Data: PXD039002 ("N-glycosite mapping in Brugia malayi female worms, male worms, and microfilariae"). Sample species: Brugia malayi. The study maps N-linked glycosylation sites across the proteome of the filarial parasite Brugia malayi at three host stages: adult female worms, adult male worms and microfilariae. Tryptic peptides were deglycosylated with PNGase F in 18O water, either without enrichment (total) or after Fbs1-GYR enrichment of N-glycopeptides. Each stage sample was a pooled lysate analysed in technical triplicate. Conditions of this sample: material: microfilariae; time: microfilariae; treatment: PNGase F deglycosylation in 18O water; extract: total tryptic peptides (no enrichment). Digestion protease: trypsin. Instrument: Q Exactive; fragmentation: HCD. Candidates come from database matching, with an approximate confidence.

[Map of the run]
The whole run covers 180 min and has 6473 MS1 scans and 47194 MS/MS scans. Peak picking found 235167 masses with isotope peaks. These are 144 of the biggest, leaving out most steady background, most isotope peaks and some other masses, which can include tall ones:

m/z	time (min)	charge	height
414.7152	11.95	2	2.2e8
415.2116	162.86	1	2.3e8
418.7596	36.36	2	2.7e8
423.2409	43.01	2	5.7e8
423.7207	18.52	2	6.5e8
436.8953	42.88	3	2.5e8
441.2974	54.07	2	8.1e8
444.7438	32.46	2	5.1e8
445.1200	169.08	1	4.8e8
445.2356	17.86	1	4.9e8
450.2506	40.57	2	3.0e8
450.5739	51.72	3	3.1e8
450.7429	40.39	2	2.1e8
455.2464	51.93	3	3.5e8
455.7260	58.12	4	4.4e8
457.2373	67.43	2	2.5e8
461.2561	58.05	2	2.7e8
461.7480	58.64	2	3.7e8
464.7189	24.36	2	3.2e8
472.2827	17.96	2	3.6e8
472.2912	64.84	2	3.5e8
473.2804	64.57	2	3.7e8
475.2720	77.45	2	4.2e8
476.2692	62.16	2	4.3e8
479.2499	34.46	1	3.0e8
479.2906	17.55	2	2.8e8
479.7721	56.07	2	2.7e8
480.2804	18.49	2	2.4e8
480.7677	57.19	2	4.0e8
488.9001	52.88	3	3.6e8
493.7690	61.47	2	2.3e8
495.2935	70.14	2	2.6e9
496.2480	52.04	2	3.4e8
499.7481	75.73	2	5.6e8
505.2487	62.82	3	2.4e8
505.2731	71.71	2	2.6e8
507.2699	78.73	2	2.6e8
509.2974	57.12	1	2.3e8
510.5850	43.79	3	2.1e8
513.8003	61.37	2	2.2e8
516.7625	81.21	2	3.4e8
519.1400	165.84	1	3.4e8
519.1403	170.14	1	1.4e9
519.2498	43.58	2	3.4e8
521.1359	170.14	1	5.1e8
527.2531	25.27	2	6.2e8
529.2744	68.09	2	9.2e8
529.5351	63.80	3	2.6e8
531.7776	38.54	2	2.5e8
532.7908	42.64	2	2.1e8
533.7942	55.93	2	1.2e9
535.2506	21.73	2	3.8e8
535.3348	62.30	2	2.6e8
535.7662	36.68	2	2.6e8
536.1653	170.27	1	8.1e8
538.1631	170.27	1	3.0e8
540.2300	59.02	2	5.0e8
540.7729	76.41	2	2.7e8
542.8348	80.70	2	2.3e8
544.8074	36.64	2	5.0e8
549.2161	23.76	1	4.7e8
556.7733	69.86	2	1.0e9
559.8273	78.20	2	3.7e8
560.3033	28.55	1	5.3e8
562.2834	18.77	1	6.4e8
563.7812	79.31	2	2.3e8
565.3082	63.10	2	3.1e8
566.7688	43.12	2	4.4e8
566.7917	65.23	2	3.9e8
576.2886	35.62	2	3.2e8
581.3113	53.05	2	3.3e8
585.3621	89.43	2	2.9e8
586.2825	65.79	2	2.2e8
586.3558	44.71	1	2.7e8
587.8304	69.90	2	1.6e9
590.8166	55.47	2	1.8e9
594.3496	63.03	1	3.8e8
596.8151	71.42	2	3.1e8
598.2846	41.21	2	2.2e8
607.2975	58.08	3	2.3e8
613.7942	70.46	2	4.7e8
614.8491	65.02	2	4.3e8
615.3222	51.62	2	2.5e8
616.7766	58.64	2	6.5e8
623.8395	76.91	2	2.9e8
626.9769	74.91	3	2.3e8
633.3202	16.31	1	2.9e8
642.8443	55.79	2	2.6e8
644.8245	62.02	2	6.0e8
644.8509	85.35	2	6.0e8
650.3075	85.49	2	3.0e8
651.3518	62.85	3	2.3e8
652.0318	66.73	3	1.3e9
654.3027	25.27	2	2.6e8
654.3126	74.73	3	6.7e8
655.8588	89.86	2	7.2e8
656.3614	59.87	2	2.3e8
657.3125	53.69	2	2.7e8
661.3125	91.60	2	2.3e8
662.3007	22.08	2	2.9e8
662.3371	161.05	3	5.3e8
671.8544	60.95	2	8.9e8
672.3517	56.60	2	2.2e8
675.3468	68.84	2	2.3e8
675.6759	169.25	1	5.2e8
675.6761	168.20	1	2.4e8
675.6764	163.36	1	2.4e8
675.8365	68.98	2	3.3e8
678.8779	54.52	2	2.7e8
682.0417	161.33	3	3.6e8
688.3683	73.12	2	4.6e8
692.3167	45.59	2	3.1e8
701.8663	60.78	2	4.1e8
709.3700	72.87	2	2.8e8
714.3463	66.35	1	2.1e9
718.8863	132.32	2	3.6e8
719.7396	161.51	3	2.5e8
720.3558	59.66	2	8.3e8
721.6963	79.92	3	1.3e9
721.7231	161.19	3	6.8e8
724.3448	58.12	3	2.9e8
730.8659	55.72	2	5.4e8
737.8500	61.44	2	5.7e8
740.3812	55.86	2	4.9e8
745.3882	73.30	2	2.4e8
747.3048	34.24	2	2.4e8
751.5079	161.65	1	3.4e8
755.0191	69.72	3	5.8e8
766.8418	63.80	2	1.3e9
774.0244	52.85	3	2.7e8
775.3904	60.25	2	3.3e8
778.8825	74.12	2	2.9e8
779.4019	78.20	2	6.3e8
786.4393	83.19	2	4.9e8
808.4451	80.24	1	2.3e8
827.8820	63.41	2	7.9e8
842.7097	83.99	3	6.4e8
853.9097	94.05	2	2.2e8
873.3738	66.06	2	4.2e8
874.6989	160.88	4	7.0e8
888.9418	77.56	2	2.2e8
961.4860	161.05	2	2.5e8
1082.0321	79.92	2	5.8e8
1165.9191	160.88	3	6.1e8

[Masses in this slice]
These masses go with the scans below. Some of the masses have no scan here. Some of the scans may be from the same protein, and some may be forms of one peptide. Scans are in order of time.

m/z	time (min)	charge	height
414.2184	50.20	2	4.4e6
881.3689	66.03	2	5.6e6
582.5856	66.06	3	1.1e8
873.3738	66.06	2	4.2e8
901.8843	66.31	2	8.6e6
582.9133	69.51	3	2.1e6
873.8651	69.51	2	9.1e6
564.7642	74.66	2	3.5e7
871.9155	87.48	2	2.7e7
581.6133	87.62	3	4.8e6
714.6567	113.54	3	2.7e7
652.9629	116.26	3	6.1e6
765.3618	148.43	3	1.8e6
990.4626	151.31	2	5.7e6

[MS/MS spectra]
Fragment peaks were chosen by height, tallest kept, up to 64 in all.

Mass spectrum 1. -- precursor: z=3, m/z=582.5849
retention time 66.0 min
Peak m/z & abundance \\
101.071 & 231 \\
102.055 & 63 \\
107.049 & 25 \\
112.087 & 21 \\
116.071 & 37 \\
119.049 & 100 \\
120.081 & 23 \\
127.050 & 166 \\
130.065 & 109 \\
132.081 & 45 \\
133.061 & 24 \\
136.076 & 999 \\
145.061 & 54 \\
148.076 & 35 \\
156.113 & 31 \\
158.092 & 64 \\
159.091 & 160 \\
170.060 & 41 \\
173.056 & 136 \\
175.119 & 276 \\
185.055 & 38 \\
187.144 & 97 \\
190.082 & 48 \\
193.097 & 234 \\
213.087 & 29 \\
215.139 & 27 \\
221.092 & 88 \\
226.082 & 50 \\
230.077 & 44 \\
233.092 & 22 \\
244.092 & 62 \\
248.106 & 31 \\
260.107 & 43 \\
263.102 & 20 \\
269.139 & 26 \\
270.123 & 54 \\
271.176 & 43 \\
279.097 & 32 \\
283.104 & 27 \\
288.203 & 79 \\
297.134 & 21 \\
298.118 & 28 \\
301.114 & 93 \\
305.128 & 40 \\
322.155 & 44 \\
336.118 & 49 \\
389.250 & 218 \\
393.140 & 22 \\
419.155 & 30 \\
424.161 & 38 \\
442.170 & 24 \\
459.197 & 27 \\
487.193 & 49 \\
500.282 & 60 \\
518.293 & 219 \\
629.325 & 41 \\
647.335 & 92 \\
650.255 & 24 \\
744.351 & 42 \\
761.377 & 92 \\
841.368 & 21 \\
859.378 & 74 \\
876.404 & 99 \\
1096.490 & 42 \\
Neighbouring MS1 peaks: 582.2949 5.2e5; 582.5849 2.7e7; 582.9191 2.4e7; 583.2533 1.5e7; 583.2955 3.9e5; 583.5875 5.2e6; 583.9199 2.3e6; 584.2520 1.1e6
Assignment: GDQWYGYDNEETIR [0.99]
Protein: Endochitinase (P29030)
Peak assignments: 101.071 [immonium Q], 102.055 [immonium E], 112.087 [immonium R-NH3], 136.076 [immonium Y], 145.061 [a2], 158.092 [y1-NH3], 159.091 [immonium W], 173.056 [b2], 175.119 [y1], 187.144 [internal TI-CO], 193.097 [internal YG-CO], 215.139 [internal TI], 221.092 [internal YG], 230.077 [internal DN], 244.092 [internal DQ], 271.176 [y2-NH3], 279.097 [internal YD], 283.104 [b3-H2O], 288.203 [y2], 301.114 [b3], 336.118 [internal GYD], 389.250 [y3], 393.140 [internal YDN], 459.197 [a4], 487.193 [b4], 500.282 [y4-H2O], 518.293 [y4], 629.325 [y5-H2O], 647.335 [y5], 650.255 [b5], 744.351 [y6-NH3], 761.377 [y6], 859.378 [y7-NH3], 876.404 [y7], 1096.490 [y9]

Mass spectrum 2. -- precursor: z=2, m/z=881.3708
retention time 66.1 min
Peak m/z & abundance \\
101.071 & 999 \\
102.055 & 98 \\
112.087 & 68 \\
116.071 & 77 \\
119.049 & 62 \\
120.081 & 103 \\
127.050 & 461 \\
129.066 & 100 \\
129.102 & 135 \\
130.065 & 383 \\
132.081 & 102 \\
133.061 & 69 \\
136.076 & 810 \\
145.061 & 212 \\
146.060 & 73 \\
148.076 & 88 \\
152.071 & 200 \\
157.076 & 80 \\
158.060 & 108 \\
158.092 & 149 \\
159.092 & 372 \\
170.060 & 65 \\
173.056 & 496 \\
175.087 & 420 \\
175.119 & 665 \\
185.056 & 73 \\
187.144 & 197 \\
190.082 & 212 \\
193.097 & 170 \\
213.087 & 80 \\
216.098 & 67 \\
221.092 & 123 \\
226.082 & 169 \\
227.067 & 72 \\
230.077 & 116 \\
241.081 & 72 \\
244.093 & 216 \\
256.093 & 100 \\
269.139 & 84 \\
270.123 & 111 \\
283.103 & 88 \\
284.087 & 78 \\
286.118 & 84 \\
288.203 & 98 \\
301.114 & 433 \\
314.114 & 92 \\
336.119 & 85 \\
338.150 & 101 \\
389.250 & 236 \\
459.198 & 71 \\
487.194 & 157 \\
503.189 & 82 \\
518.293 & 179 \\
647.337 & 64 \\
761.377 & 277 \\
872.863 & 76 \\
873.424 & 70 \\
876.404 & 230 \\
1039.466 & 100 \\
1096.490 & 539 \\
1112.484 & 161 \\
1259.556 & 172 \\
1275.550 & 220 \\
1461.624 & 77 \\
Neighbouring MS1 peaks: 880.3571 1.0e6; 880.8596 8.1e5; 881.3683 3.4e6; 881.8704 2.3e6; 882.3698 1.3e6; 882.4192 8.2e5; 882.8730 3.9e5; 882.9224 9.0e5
Compared with scan 1, this peptide measures about 15.99 Da heavier. Recurring here: scan 1's y1, y2, y3, y4, y5, y6, y7 and y9. Shifted by that mass: that scan's b4 to 503.189.
Assignment: GDQW(ox)YGYDNEETIR [0.70]
Protein: Endochitinase (P29030), if the peptide is right
Peak assignments: 101.071 [immonium Q], 102.055 [immonium E], 112.087 [immonium R-NH3], 136.076 [immonium Y], 145.061 [a2], 158.092 [y1-NH3], 159.092 [immonium W], 173.056 [b2], 175.119 [y1], 193.097 [internal YG-CO], 216.098 [internal DQ-CO], 221.092 [internal YG], 230.077 [internal DN], 244.093 [internal DQ], 283.103 [b3-H2O], 284.087 [b3-NH3], 288.203 [y2], 301.114 [b3], 336.119 [internal GYD], 389.250 [y3], 503.189 [b4], 518.293 [y4], 647.337 [y5], 761.377 [y6], 872.863 [precursor-NH3^2], 876.404 [y7], 1039.466 [y8], 1096.490 [y9], 1259.556 [y10], 1461.624 [y11]

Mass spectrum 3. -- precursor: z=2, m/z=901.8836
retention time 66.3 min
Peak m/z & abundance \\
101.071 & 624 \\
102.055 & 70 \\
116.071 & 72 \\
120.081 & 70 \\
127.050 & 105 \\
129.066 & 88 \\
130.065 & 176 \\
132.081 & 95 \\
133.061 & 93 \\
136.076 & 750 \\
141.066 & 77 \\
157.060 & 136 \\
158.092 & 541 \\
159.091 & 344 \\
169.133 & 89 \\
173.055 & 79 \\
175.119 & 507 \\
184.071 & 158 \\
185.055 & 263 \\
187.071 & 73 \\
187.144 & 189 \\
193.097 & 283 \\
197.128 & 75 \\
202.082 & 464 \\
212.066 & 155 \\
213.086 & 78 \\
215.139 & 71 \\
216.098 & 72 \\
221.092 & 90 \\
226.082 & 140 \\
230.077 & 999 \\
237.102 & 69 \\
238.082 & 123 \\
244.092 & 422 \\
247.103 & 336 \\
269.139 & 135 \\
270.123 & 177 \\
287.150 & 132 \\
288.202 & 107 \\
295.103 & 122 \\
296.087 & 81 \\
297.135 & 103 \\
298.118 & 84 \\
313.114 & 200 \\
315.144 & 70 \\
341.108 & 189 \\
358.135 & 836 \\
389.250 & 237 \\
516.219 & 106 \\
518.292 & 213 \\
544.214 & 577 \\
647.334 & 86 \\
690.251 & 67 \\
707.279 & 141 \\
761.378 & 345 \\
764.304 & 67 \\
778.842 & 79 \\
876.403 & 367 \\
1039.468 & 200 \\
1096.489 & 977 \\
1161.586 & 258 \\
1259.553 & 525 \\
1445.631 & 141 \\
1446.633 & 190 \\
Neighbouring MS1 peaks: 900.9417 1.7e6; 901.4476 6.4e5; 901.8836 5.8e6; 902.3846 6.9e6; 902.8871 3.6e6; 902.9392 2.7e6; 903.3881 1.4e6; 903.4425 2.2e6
Compared with scan 1, the neutral mass is about 57.02 Da heavier. Recurring here: that scan's y1, y2, y3, y4, y5, y6, y7 and y9. Moved by the same mass: that scan's b2 to 230.077, b3 to 358.135, b4 to 544.214, b5 to 707.279.
Assignment: (cam)-GDQWYGYDNEETIR [0.70]
Protein: Endochitinase (P29030), if the peptide is right
Peak assignments: 101.071 [immonium Q], 102.055 [immonium E], 136.076 [immonium Y], 158.092 [y1-NH3], 159.091 [immonium W], 175.119 [y1], 187.144 [internal TI-CO], 193.097 [internal YG-CO], 197.128 [internal TI-H2O], 202.082 [a2], 212.066 [b2-H2O], 215.139 [internal TI], 216.098 [internal DQ-CO], 221.092 [internal YG], 230.077 [b2], 244.092 [internal DQ], 287.150 [internal QW-CO], 288.202 [y2], 315.144 [internal QW], 341.108 [b3-NH3], 358.135 [b3], 389.250 [y3], 516.219 [a4], 518.292 [y4], 544.214 [b4], 647.334 [y5], 690.251 [b5-NH3], 707.279 [b5], 761.378 [y6], 764.304 [b6], 778.842 [y12-NH3^2], 876.403 [y7], 1039.468 [y8], 1096.489 [y9], 1259.553 [y10], 1445.631 [y11], 1446.633 [y11 iso1]

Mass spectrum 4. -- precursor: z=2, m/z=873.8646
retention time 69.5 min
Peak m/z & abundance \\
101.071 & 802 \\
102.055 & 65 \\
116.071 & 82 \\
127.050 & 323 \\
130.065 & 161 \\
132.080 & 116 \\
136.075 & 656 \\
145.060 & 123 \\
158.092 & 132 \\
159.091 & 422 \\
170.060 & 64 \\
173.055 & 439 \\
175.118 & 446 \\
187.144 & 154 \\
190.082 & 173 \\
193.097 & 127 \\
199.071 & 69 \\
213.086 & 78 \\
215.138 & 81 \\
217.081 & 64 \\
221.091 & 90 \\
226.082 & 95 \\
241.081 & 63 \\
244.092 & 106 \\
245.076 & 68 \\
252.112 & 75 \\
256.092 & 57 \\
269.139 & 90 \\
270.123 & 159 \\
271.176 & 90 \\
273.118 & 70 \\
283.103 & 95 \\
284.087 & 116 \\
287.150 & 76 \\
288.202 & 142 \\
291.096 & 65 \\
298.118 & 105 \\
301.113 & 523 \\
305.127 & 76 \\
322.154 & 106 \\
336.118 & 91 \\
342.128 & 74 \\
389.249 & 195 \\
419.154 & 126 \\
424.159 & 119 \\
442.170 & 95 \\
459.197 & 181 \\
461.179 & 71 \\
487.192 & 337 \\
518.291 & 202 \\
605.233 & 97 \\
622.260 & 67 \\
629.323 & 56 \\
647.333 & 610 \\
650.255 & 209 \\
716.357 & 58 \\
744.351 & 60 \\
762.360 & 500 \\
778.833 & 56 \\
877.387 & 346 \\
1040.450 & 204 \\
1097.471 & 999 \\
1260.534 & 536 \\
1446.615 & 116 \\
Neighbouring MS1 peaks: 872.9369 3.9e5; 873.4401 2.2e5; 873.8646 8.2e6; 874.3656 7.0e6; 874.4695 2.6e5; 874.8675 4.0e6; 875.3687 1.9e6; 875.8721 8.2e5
Against scan 1, the neutral mass is about 0.98 Da heavier. Recurring here: scan 1's b3, b4, b5, y1, y2, y3, y4 and y5. Shifted by that mass: scan 1's y6 to 762.360, y7 to 877.387, y9 to 1097.471.
Assignment: GDQWYGYDN(deam)EETIR [0.99]
Protein: Endochitinase (P29030)
Peak assignments: 101.071 [immonium Q], 102.055 [immonium E], 136.075 [immonium Y], 145.060 [a2], 158.092 [y1-NH3], 159.091 [immonium W], 173.055 [b2], 175.118 [y1], 187.144 [internal TI-CO], 193.097 [internal YG-CO], 215.138 [internal TI], 217.081 [internal N(deam)E-CO], 221.091 [internal YG], 244.092 [internal DQ], 245.076 [internal N(deam)E], 271.176 [y2-NH3], 273.118 [a3], 283.103 [b3-H2O], 284.087 [b3-NH3], 288.202 [y2], 301.113 [b3], 336.118 [internal GYD], 389.249 [y3], 459.197 [a4], 487.192 [b4], 518.291 [y4], 622.260 [y10-NH3^2], 629.323 [y5-H2O], 647.333 [y5], 650.255 [b5], 744.351 [y6-H2O], 762.360 [y6], 778.833 [y12-H2O^2], 877.387 [y7], 1040.450 [y8], 1097.471 [y9], 1260.534 [y10], 1446.615 [y11]

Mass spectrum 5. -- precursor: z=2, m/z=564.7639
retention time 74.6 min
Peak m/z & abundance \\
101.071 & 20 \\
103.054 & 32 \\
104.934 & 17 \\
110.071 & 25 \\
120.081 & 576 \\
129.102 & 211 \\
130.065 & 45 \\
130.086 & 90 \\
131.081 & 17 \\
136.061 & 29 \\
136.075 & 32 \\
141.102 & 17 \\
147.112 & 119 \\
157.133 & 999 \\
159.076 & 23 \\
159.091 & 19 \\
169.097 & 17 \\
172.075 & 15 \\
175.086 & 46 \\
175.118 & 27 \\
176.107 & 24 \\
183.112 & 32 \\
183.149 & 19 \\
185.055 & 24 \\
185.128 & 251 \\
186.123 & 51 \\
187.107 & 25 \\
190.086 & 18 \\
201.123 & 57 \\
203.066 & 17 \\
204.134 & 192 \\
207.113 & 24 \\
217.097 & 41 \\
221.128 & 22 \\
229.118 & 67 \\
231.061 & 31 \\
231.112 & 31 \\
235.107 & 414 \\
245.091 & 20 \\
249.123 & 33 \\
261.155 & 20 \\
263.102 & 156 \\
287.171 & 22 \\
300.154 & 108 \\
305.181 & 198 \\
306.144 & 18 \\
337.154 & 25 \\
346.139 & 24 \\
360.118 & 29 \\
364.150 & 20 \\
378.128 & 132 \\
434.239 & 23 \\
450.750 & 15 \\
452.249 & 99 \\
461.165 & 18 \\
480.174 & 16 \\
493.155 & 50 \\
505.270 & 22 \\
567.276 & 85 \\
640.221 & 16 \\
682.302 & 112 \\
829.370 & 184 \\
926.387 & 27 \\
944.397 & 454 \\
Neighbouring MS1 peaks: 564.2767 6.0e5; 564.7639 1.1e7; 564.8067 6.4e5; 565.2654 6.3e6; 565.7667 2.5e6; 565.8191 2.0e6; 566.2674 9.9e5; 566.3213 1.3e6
Assignment: ALDFDDFTGK [0.99]
Protein: Endochitinase (P29030)
Peak assignments: 120.081 [immonium F], 129.102 [y1-H2O], 130.086 [y1-NH3], 131.081 [internal TG-CO], 147.112 [y1], 157.133 [a2], 159.076 [internal TG], 185.128 [b2], 186.123 [y2-H2O], 187.107 [y2-NH3], 201.123 [internal LD-CO], 203.066 [internal DD-CO], 204.134 [y2], 221.128 [internal FT-CO], 229.118 [internal LD], 231.061 [internal DD], 231.112 [internal FT-H2O], 235.107 [internal DF-CO], 249.123 [internal FT], 263.102 [internal DF], 287.171 [y3-H2O], 300.154 [b3], 305.181 [y3], 306.144 [internal FTG], 346.139 [internal DFT-H2O], 364.150 [internal DFT], 378.128 [internal DFD], 434.239 [y4-H2O], 452.249 [y4], 493.155 [internal DFDD], 567.276 [y5], 682.302 [y6], 829.370 [y7], 926.387 [y8-H2O], 944.397 [y8]

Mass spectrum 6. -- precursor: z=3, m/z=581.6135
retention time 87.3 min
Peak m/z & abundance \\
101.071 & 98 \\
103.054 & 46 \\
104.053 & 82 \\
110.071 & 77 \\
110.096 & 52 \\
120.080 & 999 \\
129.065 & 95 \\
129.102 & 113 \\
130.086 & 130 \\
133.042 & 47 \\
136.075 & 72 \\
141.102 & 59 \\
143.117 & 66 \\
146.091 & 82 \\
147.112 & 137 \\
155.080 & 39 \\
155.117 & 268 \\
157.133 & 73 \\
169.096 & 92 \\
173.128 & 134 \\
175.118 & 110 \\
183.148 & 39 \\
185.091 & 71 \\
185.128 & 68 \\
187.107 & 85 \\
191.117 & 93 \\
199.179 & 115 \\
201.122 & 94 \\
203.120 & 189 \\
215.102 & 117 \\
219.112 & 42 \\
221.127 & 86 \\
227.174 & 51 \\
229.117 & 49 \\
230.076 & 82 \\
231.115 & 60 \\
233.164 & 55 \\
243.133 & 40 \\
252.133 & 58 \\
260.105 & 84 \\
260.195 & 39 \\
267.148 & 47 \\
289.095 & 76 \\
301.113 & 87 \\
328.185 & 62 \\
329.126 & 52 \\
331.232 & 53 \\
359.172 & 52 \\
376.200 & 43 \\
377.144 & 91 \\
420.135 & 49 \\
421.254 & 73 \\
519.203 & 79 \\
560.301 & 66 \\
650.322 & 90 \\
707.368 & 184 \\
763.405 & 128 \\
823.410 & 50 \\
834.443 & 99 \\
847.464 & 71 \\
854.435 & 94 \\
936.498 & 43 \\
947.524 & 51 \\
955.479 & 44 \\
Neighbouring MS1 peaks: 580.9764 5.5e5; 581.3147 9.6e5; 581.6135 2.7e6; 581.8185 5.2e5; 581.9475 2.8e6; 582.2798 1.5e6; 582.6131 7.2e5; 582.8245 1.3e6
Assignment: VMQC(cam)PATTFFNDAIK [0.99]
Protein: Endochitinase (P29030)
Peak assignments: 101.071 [immonium Q], 104.053 [immonium M], 120.080 [immonium F], 129.102 [y1-H2O], 130.086 [y1-NH3], 133.042 [immonium C(cam)], 147.112 [y1], 203.120 [a2], 231.115 [b2], 260.195 [y2], 301.113 [internal NDA], 329.126 [internal C(cam)PA], 331.232 [y3], 359.172 [b3], 377.144 [internal FND], 420.135 [internal MQC(cam)], 519.203 [b4], 560.301 [y5], 707.368 [y6], 854.435 [y7], 955.479 [y8]

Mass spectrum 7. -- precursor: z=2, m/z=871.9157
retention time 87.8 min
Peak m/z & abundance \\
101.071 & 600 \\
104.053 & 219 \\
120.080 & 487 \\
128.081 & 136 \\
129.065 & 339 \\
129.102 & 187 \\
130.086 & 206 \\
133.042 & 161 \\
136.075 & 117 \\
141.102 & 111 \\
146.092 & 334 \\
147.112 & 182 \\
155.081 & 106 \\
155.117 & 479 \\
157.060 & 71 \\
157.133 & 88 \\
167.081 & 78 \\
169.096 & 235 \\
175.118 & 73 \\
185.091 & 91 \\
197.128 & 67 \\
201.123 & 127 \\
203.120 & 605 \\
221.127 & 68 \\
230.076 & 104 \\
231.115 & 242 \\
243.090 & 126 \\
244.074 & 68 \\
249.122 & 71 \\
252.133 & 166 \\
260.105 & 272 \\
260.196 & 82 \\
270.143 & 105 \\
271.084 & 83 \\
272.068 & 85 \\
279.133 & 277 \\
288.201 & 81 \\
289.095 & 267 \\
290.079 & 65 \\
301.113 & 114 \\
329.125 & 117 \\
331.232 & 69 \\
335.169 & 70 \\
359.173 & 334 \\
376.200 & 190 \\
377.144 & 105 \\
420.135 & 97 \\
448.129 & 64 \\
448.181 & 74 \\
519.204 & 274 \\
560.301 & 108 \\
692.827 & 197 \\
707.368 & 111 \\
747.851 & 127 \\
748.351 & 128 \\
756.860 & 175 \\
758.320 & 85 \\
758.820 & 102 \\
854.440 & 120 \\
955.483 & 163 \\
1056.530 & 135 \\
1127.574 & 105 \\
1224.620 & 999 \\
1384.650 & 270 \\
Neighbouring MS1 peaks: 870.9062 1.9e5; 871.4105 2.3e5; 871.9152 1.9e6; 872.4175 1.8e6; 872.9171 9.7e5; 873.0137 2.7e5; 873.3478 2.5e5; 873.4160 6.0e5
Same neutral mass as scan 6, at another charge. Recurring here: scan 6's b4, y1, y2, y3, y5, y6, y7 and y8.
Assignment: VMQC(cam)PATTFFNDAIK [0.99]
Protein: Endochitinase (P29030)
Peak assignments: 101.071 [immonium Q], 104.053 [immonium M], 120.080 [immonium F], 129.102 [y1-H2O], 130.086 [y1-NH3], 133.042 [immonium C(cam)], 141.102 [internal PA-CO], 147.112 [y1], 169.096 [internal PA], 203.120 [a2], 221.127 [internal TF-CO], 230.076 [internal ND], 231.115 [b2], 249.122 [internal TF], 252.133 [internal PAT-H2O], 260.105 [internal MQ], 260.196 [y2], 270.143 [internal PAT], 289.095 [internal QC(cam)], 301.113 [internal NDA], 329.125 [internal C(cam)PA], 331.232 [y3], 359.173 [b3], 377.144 [internal FND], 420.135 [internal MQC(cam)], 448.181 [internal FNDA], 519.204 [b4], 560.301 [y5], 692.827 [y12^2], 707.368 [y6], 747.851 [y13-H2O^2], 748.351 [y13-NH3^2], 756.860 [y13^2], 854.440 [y7], 955.483 [y8], 1056.530 [y9], 1127.574 [y10], 1224.620 [y11], 1384.650 [y12]

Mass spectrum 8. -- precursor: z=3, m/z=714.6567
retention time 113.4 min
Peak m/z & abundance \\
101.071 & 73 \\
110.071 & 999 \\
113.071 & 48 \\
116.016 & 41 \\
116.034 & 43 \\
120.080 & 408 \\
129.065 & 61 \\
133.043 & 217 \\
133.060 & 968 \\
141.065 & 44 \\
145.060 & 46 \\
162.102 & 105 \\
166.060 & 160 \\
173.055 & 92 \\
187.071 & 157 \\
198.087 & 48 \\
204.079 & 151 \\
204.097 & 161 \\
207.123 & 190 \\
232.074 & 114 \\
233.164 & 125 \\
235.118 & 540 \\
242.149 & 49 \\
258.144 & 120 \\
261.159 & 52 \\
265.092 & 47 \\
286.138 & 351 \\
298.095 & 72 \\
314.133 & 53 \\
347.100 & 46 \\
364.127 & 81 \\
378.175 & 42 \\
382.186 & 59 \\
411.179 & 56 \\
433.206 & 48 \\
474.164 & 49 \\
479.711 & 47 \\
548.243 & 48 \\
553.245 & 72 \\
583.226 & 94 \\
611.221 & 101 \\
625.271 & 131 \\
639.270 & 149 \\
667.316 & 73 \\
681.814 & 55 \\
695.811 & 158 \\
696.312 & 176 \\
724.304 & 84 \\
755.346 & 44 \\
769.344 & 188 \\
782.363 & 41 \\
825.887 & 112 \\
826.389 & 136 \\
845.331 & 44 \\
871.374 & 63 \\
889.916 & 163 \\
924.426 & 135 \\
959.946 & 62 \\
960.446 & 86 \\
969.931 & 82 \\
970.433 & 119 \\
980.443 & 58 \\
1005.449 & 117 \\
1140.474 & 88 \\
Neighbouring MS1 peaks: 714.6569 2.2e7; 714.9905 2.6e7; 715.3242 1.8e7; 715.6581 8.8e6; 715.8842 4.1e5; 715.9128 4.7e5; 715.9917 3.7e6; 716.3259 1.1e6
Assignment: DGLFPHPTDC(cam)HLFIQC(cam)AN [0.99]
Protein: Endochitinase (P29030)
Peak assignments: 101.071 [immonium Q], 110.071 [immonium H], 116.034 [y1-NH3], 120.080 [immonium F], 133.043 [immonium C(cam)], 133.060 [y1], 145.060 [a2], 173.055 [b2], 187.071 [y2-NH3], 204.079 [internal C(cam)A-CO], 204.097 [y2], 207.123 [internal PH-CO], 232.074 [internal C(cam)A], 233.164 [internal LF-CO], 235.118 [internal PH], 242.149 [internal IQ], 258.144 [a3], 261.159 [internal LF], 286.138 [b3], 298.095 [internal C(cam)H], 314.133 [internal PTD], 347.100 [y3-NH3], 364.127 [y3], 382.186 [internal FPH], 411.179 [internal C(cam)HL], 433.206 [b4], 474.164 [internal PTDC(cam)], 548.243 [internal PHPTD], 611.221 [internal PTDC(cam)H], 639.270 [b11^2], 667.316 [b6], 695.811 [b12^2], 696.312 [b12^2 iso1], 724.304 [internal PTDC(cam)HL], 769.344 [b13^2], 825.887 [b14^2], 826.389 [b14^2 iso1], 889.916 [b15^2], 969.931 [b16^2], 970.433 [b16^2 iso1], 980.443 [b9], 1005.449 [b17^2], 1140.474 [b10]

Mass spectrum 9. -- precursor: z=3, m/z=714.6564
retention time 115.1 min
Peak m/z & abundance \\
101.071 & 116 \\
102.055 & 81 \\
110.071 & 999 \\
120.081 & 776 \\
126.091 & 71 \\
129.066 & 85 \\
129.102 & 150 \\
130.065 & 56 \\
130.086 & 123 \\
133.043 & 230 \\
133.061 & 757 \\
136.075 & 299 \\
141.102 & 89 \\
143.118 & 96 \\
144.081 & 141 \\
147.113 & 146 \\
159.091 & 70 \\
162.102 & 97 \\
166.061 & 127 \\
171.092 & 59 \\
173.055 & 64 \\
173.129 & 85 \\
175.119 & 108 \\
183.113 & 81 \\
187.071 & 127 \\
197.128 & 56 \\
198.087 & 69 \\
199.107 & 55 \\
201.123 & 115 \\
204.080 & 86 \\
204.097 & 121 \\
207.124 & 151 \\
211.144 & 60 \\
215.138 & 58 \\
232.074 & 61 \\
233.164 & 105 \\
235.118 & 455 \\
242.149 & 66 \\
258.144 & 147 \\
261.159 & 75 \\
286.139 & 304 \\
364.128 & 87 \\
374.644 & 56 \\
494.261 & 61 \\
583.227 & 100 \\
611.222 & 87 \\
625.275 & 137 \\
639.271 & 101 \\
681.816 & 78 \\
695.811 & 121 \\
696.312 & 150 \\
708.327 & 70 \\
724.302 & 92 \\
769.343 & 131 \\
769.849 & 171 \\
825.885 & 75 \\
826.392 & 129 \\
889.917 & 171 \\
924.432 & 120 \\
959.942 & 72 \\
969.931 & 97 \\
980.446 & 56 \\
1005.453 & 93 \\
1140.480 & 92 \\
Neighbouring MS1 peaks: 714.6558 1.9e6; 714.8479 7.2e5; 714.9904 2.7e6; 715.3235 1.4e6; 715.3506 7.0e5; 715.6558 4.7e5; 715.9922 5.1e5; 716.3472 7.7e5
Same precursor as scan 8, but 2 min later. Recurring here: that scan's b13^2, b14^2, b15^2, b16^2, b17^2, y1, y2 and y3.
Assignment: DGLFPHPTDC(cam)HLFIQC(cam)AN [0.99]
Protein: Endochitinase (P29030)
Peak assignments: 101.071 [immonium Q], 110.071 [immonium H], 120.081 [immonium F], 133.043 [immonium C(cam)], 133.061 [y1], 173.055 [b2], 187.071 [y2-NH3], 199.107 [internal PT], 204.080 [internal C(cam)A-CO], 204.097 [y2], 207.124 [internal PH-CO], 232.074 [internal C(cam)A], 233.164 [internal LF-CO], 235.118 [internal PH], 242.149 [internal IQ], 258.144 [a3], 261.159 [internal LF], 286.139 [b3], 364.128 [y3], 611.222 [internal PTDC(cam)H], 639.271 [b11^2], 695.811 [b12^2], 696.312 [b12^2 iso1], 724.302 [internal PTDC(cam)HL], 769.343 [b13^2], 769.849 [b13^2 iso1], 825.885 [b14^2], 826.392 [b14^2 iso1], 889.917 [b15^2], 969.931 [b16^2], 980.446 [b9], 1005.453 [b17^2], 1140.480 [b10]

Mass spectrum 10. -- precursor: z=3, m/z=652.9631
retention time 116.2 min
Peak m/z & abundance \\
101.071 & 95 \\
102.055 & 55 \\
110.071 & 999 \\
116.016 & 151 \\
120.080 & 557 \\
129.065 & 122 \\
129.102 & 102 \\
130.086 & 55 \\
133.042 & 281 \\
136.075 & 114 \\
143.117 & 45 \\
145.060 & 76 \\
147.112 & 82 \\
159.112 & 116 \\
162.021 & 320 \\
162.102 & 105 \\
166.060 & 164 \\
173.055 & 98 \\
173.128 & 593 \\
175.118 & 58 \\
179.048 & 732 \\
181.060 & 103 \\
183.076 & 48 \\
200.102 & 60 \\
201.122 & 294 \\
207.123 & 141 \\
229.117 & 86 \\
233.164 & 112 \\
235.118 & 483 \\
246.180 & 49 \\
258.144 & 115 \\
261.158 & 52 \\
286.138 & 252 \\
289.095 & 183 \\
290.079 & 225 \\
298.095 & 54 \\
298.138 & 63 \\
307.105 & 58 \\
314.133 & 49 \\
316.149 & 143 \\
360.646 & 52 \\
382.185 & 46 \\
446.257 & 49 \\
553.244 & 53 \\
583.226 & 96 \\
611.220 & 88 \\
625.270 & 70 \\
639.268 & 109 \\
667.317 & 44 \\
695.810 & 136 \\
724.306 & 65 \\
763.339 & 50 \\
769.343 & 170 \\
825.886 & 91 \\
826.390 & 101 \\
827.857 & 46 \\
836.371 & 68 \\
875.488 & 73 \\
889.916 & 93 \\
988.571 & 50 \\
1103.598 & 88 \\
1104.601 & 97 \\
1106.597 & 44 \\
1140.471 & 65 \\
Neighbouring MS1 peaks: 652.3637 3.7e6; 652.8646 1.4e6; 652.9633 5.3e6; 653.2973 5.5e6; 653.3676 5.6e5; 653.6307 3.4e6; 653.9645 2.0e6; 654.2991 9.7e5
Compared with scan 9, the neutral mass is about 185.08 Da lighter. The peaks in common include scan 9's b2, b3, b10, b11^2, b12^2, b13^2, b14^2 and b15^2. Moved by the same mass: that scan's y3 to 179.048 (y1 here).
Assignment: DGLFPHPTDC(cam)HLFIQC(cam) [0.99]
Protein: Endochitinase (P29030)
Peak assignments: 101.071 [immonium Q], 110.071 [immonium H], 120.080 [immonium F], 133.042 [immonium C(cam)], 145.060 [a2], 173.055 [b2], 179.048 [y1], 207.123 [internal PH-CO], 233.164 [internal LF-CO], 235.118 [internal PH], 258.144 [a3], 261.158 [internal LF], 286.138 [b3], 289.095 [y2-H2O], 290.079 [y2-NH3], 298.095 [internal C(cam)H], 307.105 [y2], 314.133 [internal PTD], 382.185 [internal FPH], 611.220 [internal PTDC(cam)H], 639.268 [b11^2], 667.317 [b6], 695.810 [b12^2], 724.306 [internal PTDC(cam)HL], 769.343 [b13^2], 825.886 [b14^2], 826.390 [b14^2 iso1], 827.857 [y13-NH3^2], 836.371 [y13^2], 889.916 [b15^2], 1140.471 [b10]

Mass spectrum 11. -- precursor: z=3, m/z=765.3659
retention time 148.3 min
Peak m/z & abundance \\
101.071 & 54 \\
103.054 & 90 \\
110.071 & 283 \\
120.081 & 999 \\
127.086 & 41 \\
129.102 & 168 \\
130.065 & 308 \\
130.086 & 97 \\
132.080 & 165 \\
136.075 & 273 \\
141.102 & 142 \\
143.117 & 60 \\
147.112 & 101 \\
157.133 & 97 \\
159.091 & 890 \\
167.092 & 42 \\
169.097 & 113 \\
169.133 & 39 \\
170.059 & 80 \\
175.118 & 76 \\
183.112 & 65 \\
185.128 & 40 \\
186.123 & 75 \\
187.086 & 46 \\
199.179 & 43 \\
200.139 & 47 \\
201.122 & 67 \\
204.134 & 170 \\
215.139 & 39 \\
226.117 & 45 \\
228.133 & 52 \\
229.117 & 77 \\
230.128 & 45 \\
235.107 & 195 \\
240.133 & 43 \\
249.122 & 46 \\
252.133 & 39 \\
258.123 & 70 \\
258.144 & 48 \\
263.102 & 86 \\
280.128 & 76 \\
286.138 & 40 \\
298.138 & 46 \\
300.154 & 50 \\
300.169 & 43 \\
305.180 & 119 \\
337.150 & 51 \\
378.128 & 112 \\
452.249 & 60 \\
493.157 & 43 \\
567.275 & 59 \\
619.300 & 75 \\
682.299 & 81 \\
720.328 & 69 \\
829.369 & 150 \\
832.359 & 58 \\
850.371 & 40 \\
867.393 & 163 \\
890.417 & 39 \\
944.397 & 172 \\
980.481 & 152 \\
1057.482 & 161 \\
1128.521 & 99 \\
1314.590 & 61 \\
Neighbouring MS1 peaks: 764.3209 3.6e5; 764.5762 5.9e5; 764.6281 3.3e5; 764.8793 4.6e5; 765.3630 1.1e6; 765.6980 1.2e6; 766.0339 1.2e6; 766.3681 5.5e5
Assignment: no peptide assigned

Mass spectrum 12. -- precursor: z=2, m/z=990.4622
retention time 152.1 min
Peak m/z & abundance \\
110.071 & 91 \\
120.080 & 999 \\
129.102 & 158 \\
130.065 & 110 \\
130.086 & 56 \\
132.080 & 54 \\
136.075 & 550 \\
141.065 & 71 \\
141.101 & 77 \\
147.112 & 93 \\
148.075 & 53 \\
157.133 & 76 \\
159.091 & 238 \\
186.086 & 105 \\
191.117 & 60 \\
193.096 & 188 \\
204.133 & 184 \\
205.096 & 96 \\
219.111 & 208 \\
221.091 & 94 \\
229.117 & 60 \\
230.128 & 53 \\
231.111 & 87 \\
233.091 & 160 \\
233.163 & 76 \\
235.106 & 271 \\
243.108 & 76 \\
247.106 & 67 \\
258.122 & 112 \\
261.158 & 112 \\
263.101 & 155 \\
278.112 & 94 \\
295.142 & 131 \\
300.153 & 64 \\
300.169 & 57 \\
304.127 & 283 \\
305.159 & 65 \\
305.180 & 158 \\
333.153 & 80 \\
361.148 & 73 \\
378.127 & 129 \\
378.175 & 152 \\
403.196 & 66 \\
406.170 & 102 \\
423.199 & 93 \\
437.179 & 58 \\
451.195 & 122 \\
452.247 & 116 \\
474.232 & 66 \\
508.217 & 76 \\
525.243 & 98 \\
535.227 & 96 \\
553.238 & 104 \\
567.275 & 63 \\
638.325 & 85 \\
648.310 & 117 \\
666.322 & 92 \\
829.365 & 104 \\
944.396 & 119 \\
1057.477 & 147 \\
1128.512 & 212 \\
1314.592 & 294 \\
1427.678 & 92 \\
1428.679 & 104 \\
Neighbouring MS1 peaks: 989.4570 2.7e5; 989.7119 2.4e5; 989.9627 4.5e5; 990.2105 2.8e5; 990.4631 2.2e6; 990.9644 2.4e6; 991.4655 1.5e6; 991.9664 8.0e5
Relative to scan 5, this peptide measures about 851.40 Da heavier. The peaks in common include that scan's y1, y2, y3, y4, y5, y7 and y8.
Assignment: GYGGAFIWALDFDDFTGK [0.99]
Protein: Endochitinase (P29030)
Peak assignments: 120.080 [immonium F], 129.102 [y1-H2O], 130.086 [y1-NH3], 136.075 [immonium Y], 147.112 [y1], 159.091 [immonium W], 186.086 [internal GGA], 191.117 [internal AF-CO], 193.096 [a2], 204.133 [y2], 219.111 [internal AF], 221.091 [b2], 229.117 [internal LD], 230.128 [internal WA-CO], 233.163 [internal FI-CO], 235.106 [internal DF-CO], 258.122 [internal WA], 261.158 [internal FI], 263.101 [internal DF], 278.112 [b3], 300.153 [internal ALD], 300.169 [internal IW], 305.180 [y3], 333.153 [internal GGAF], 378.127 [internal DFD], 378.175 [a5], 406.170 [b5], 452.247 [y4], 525.243 [a6], 535.227 [b6-H2O], 553.238 [b6], 567.275 [y5], 638.325 [a7], 648.310 [b7-H2O], 666.322 [b7], 829.365 [y7], 944.396 [y8], 1057.477 [y9], 1128.512 [y10], 1314.592 [y11], 1427.678 [y12], 1428.679 [y12 iso1]

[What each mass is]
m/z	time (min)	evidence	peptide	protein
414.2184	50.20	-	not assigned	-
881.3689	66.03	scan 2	GDQW(ox)YGYDNEETIR (uncertain)	Endochitinase (P29030), if the peptide is right
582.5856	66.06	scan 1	GDQWYGYDNEETIR	Endochitinase (P29030)
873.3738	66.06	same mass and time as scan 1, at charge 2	GDQWYGYDNEETIR	Endochitinase (P29030)
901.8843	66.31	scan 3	(cam)-GDQWYGYDNEETIR (uncertain)	Endochitinase (P29030), if the peptide is right
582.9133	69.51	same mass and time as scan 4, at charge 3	GDQWYGYDN(deam)EETIR	Endochitinase (P29030)
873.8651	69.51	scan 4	GDQWYGYDN(deam)EETIR	Endochitinase (P29030)
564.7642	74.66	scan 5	ALDFDDFTGK	Endochitinase (P29030)
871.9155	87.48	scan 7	VMQC(cam)PATTFFNDAIK	Endochitinase (P29030)
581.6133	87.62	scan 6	VMQC(cam)PATTFFNDAIK	Endochitinase (P29030)
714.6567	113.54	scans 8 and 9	DGLFPHPTDC(cam)HLFIQC(cam)AN	Endochitinase (P29030)
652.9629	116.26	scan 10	DGLFPHPTDC(cam)HLFIQC(cam)	Endochitinase (P29030)
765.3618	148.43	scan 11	not assigned	-
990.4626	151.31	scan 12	GYGGAFIWALDFDDFTGK	Endochitinase (P29030)

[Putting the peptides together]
- Scans 1, 4, 5, 6, 7, 8, 9, 10 and 12: 6 peptides of Endochitinase (P29030). These scans cover residues 332-345, 355-372, 455-472 and 477-491 of its 504 residues. Scans 2 and 3 may belong here too.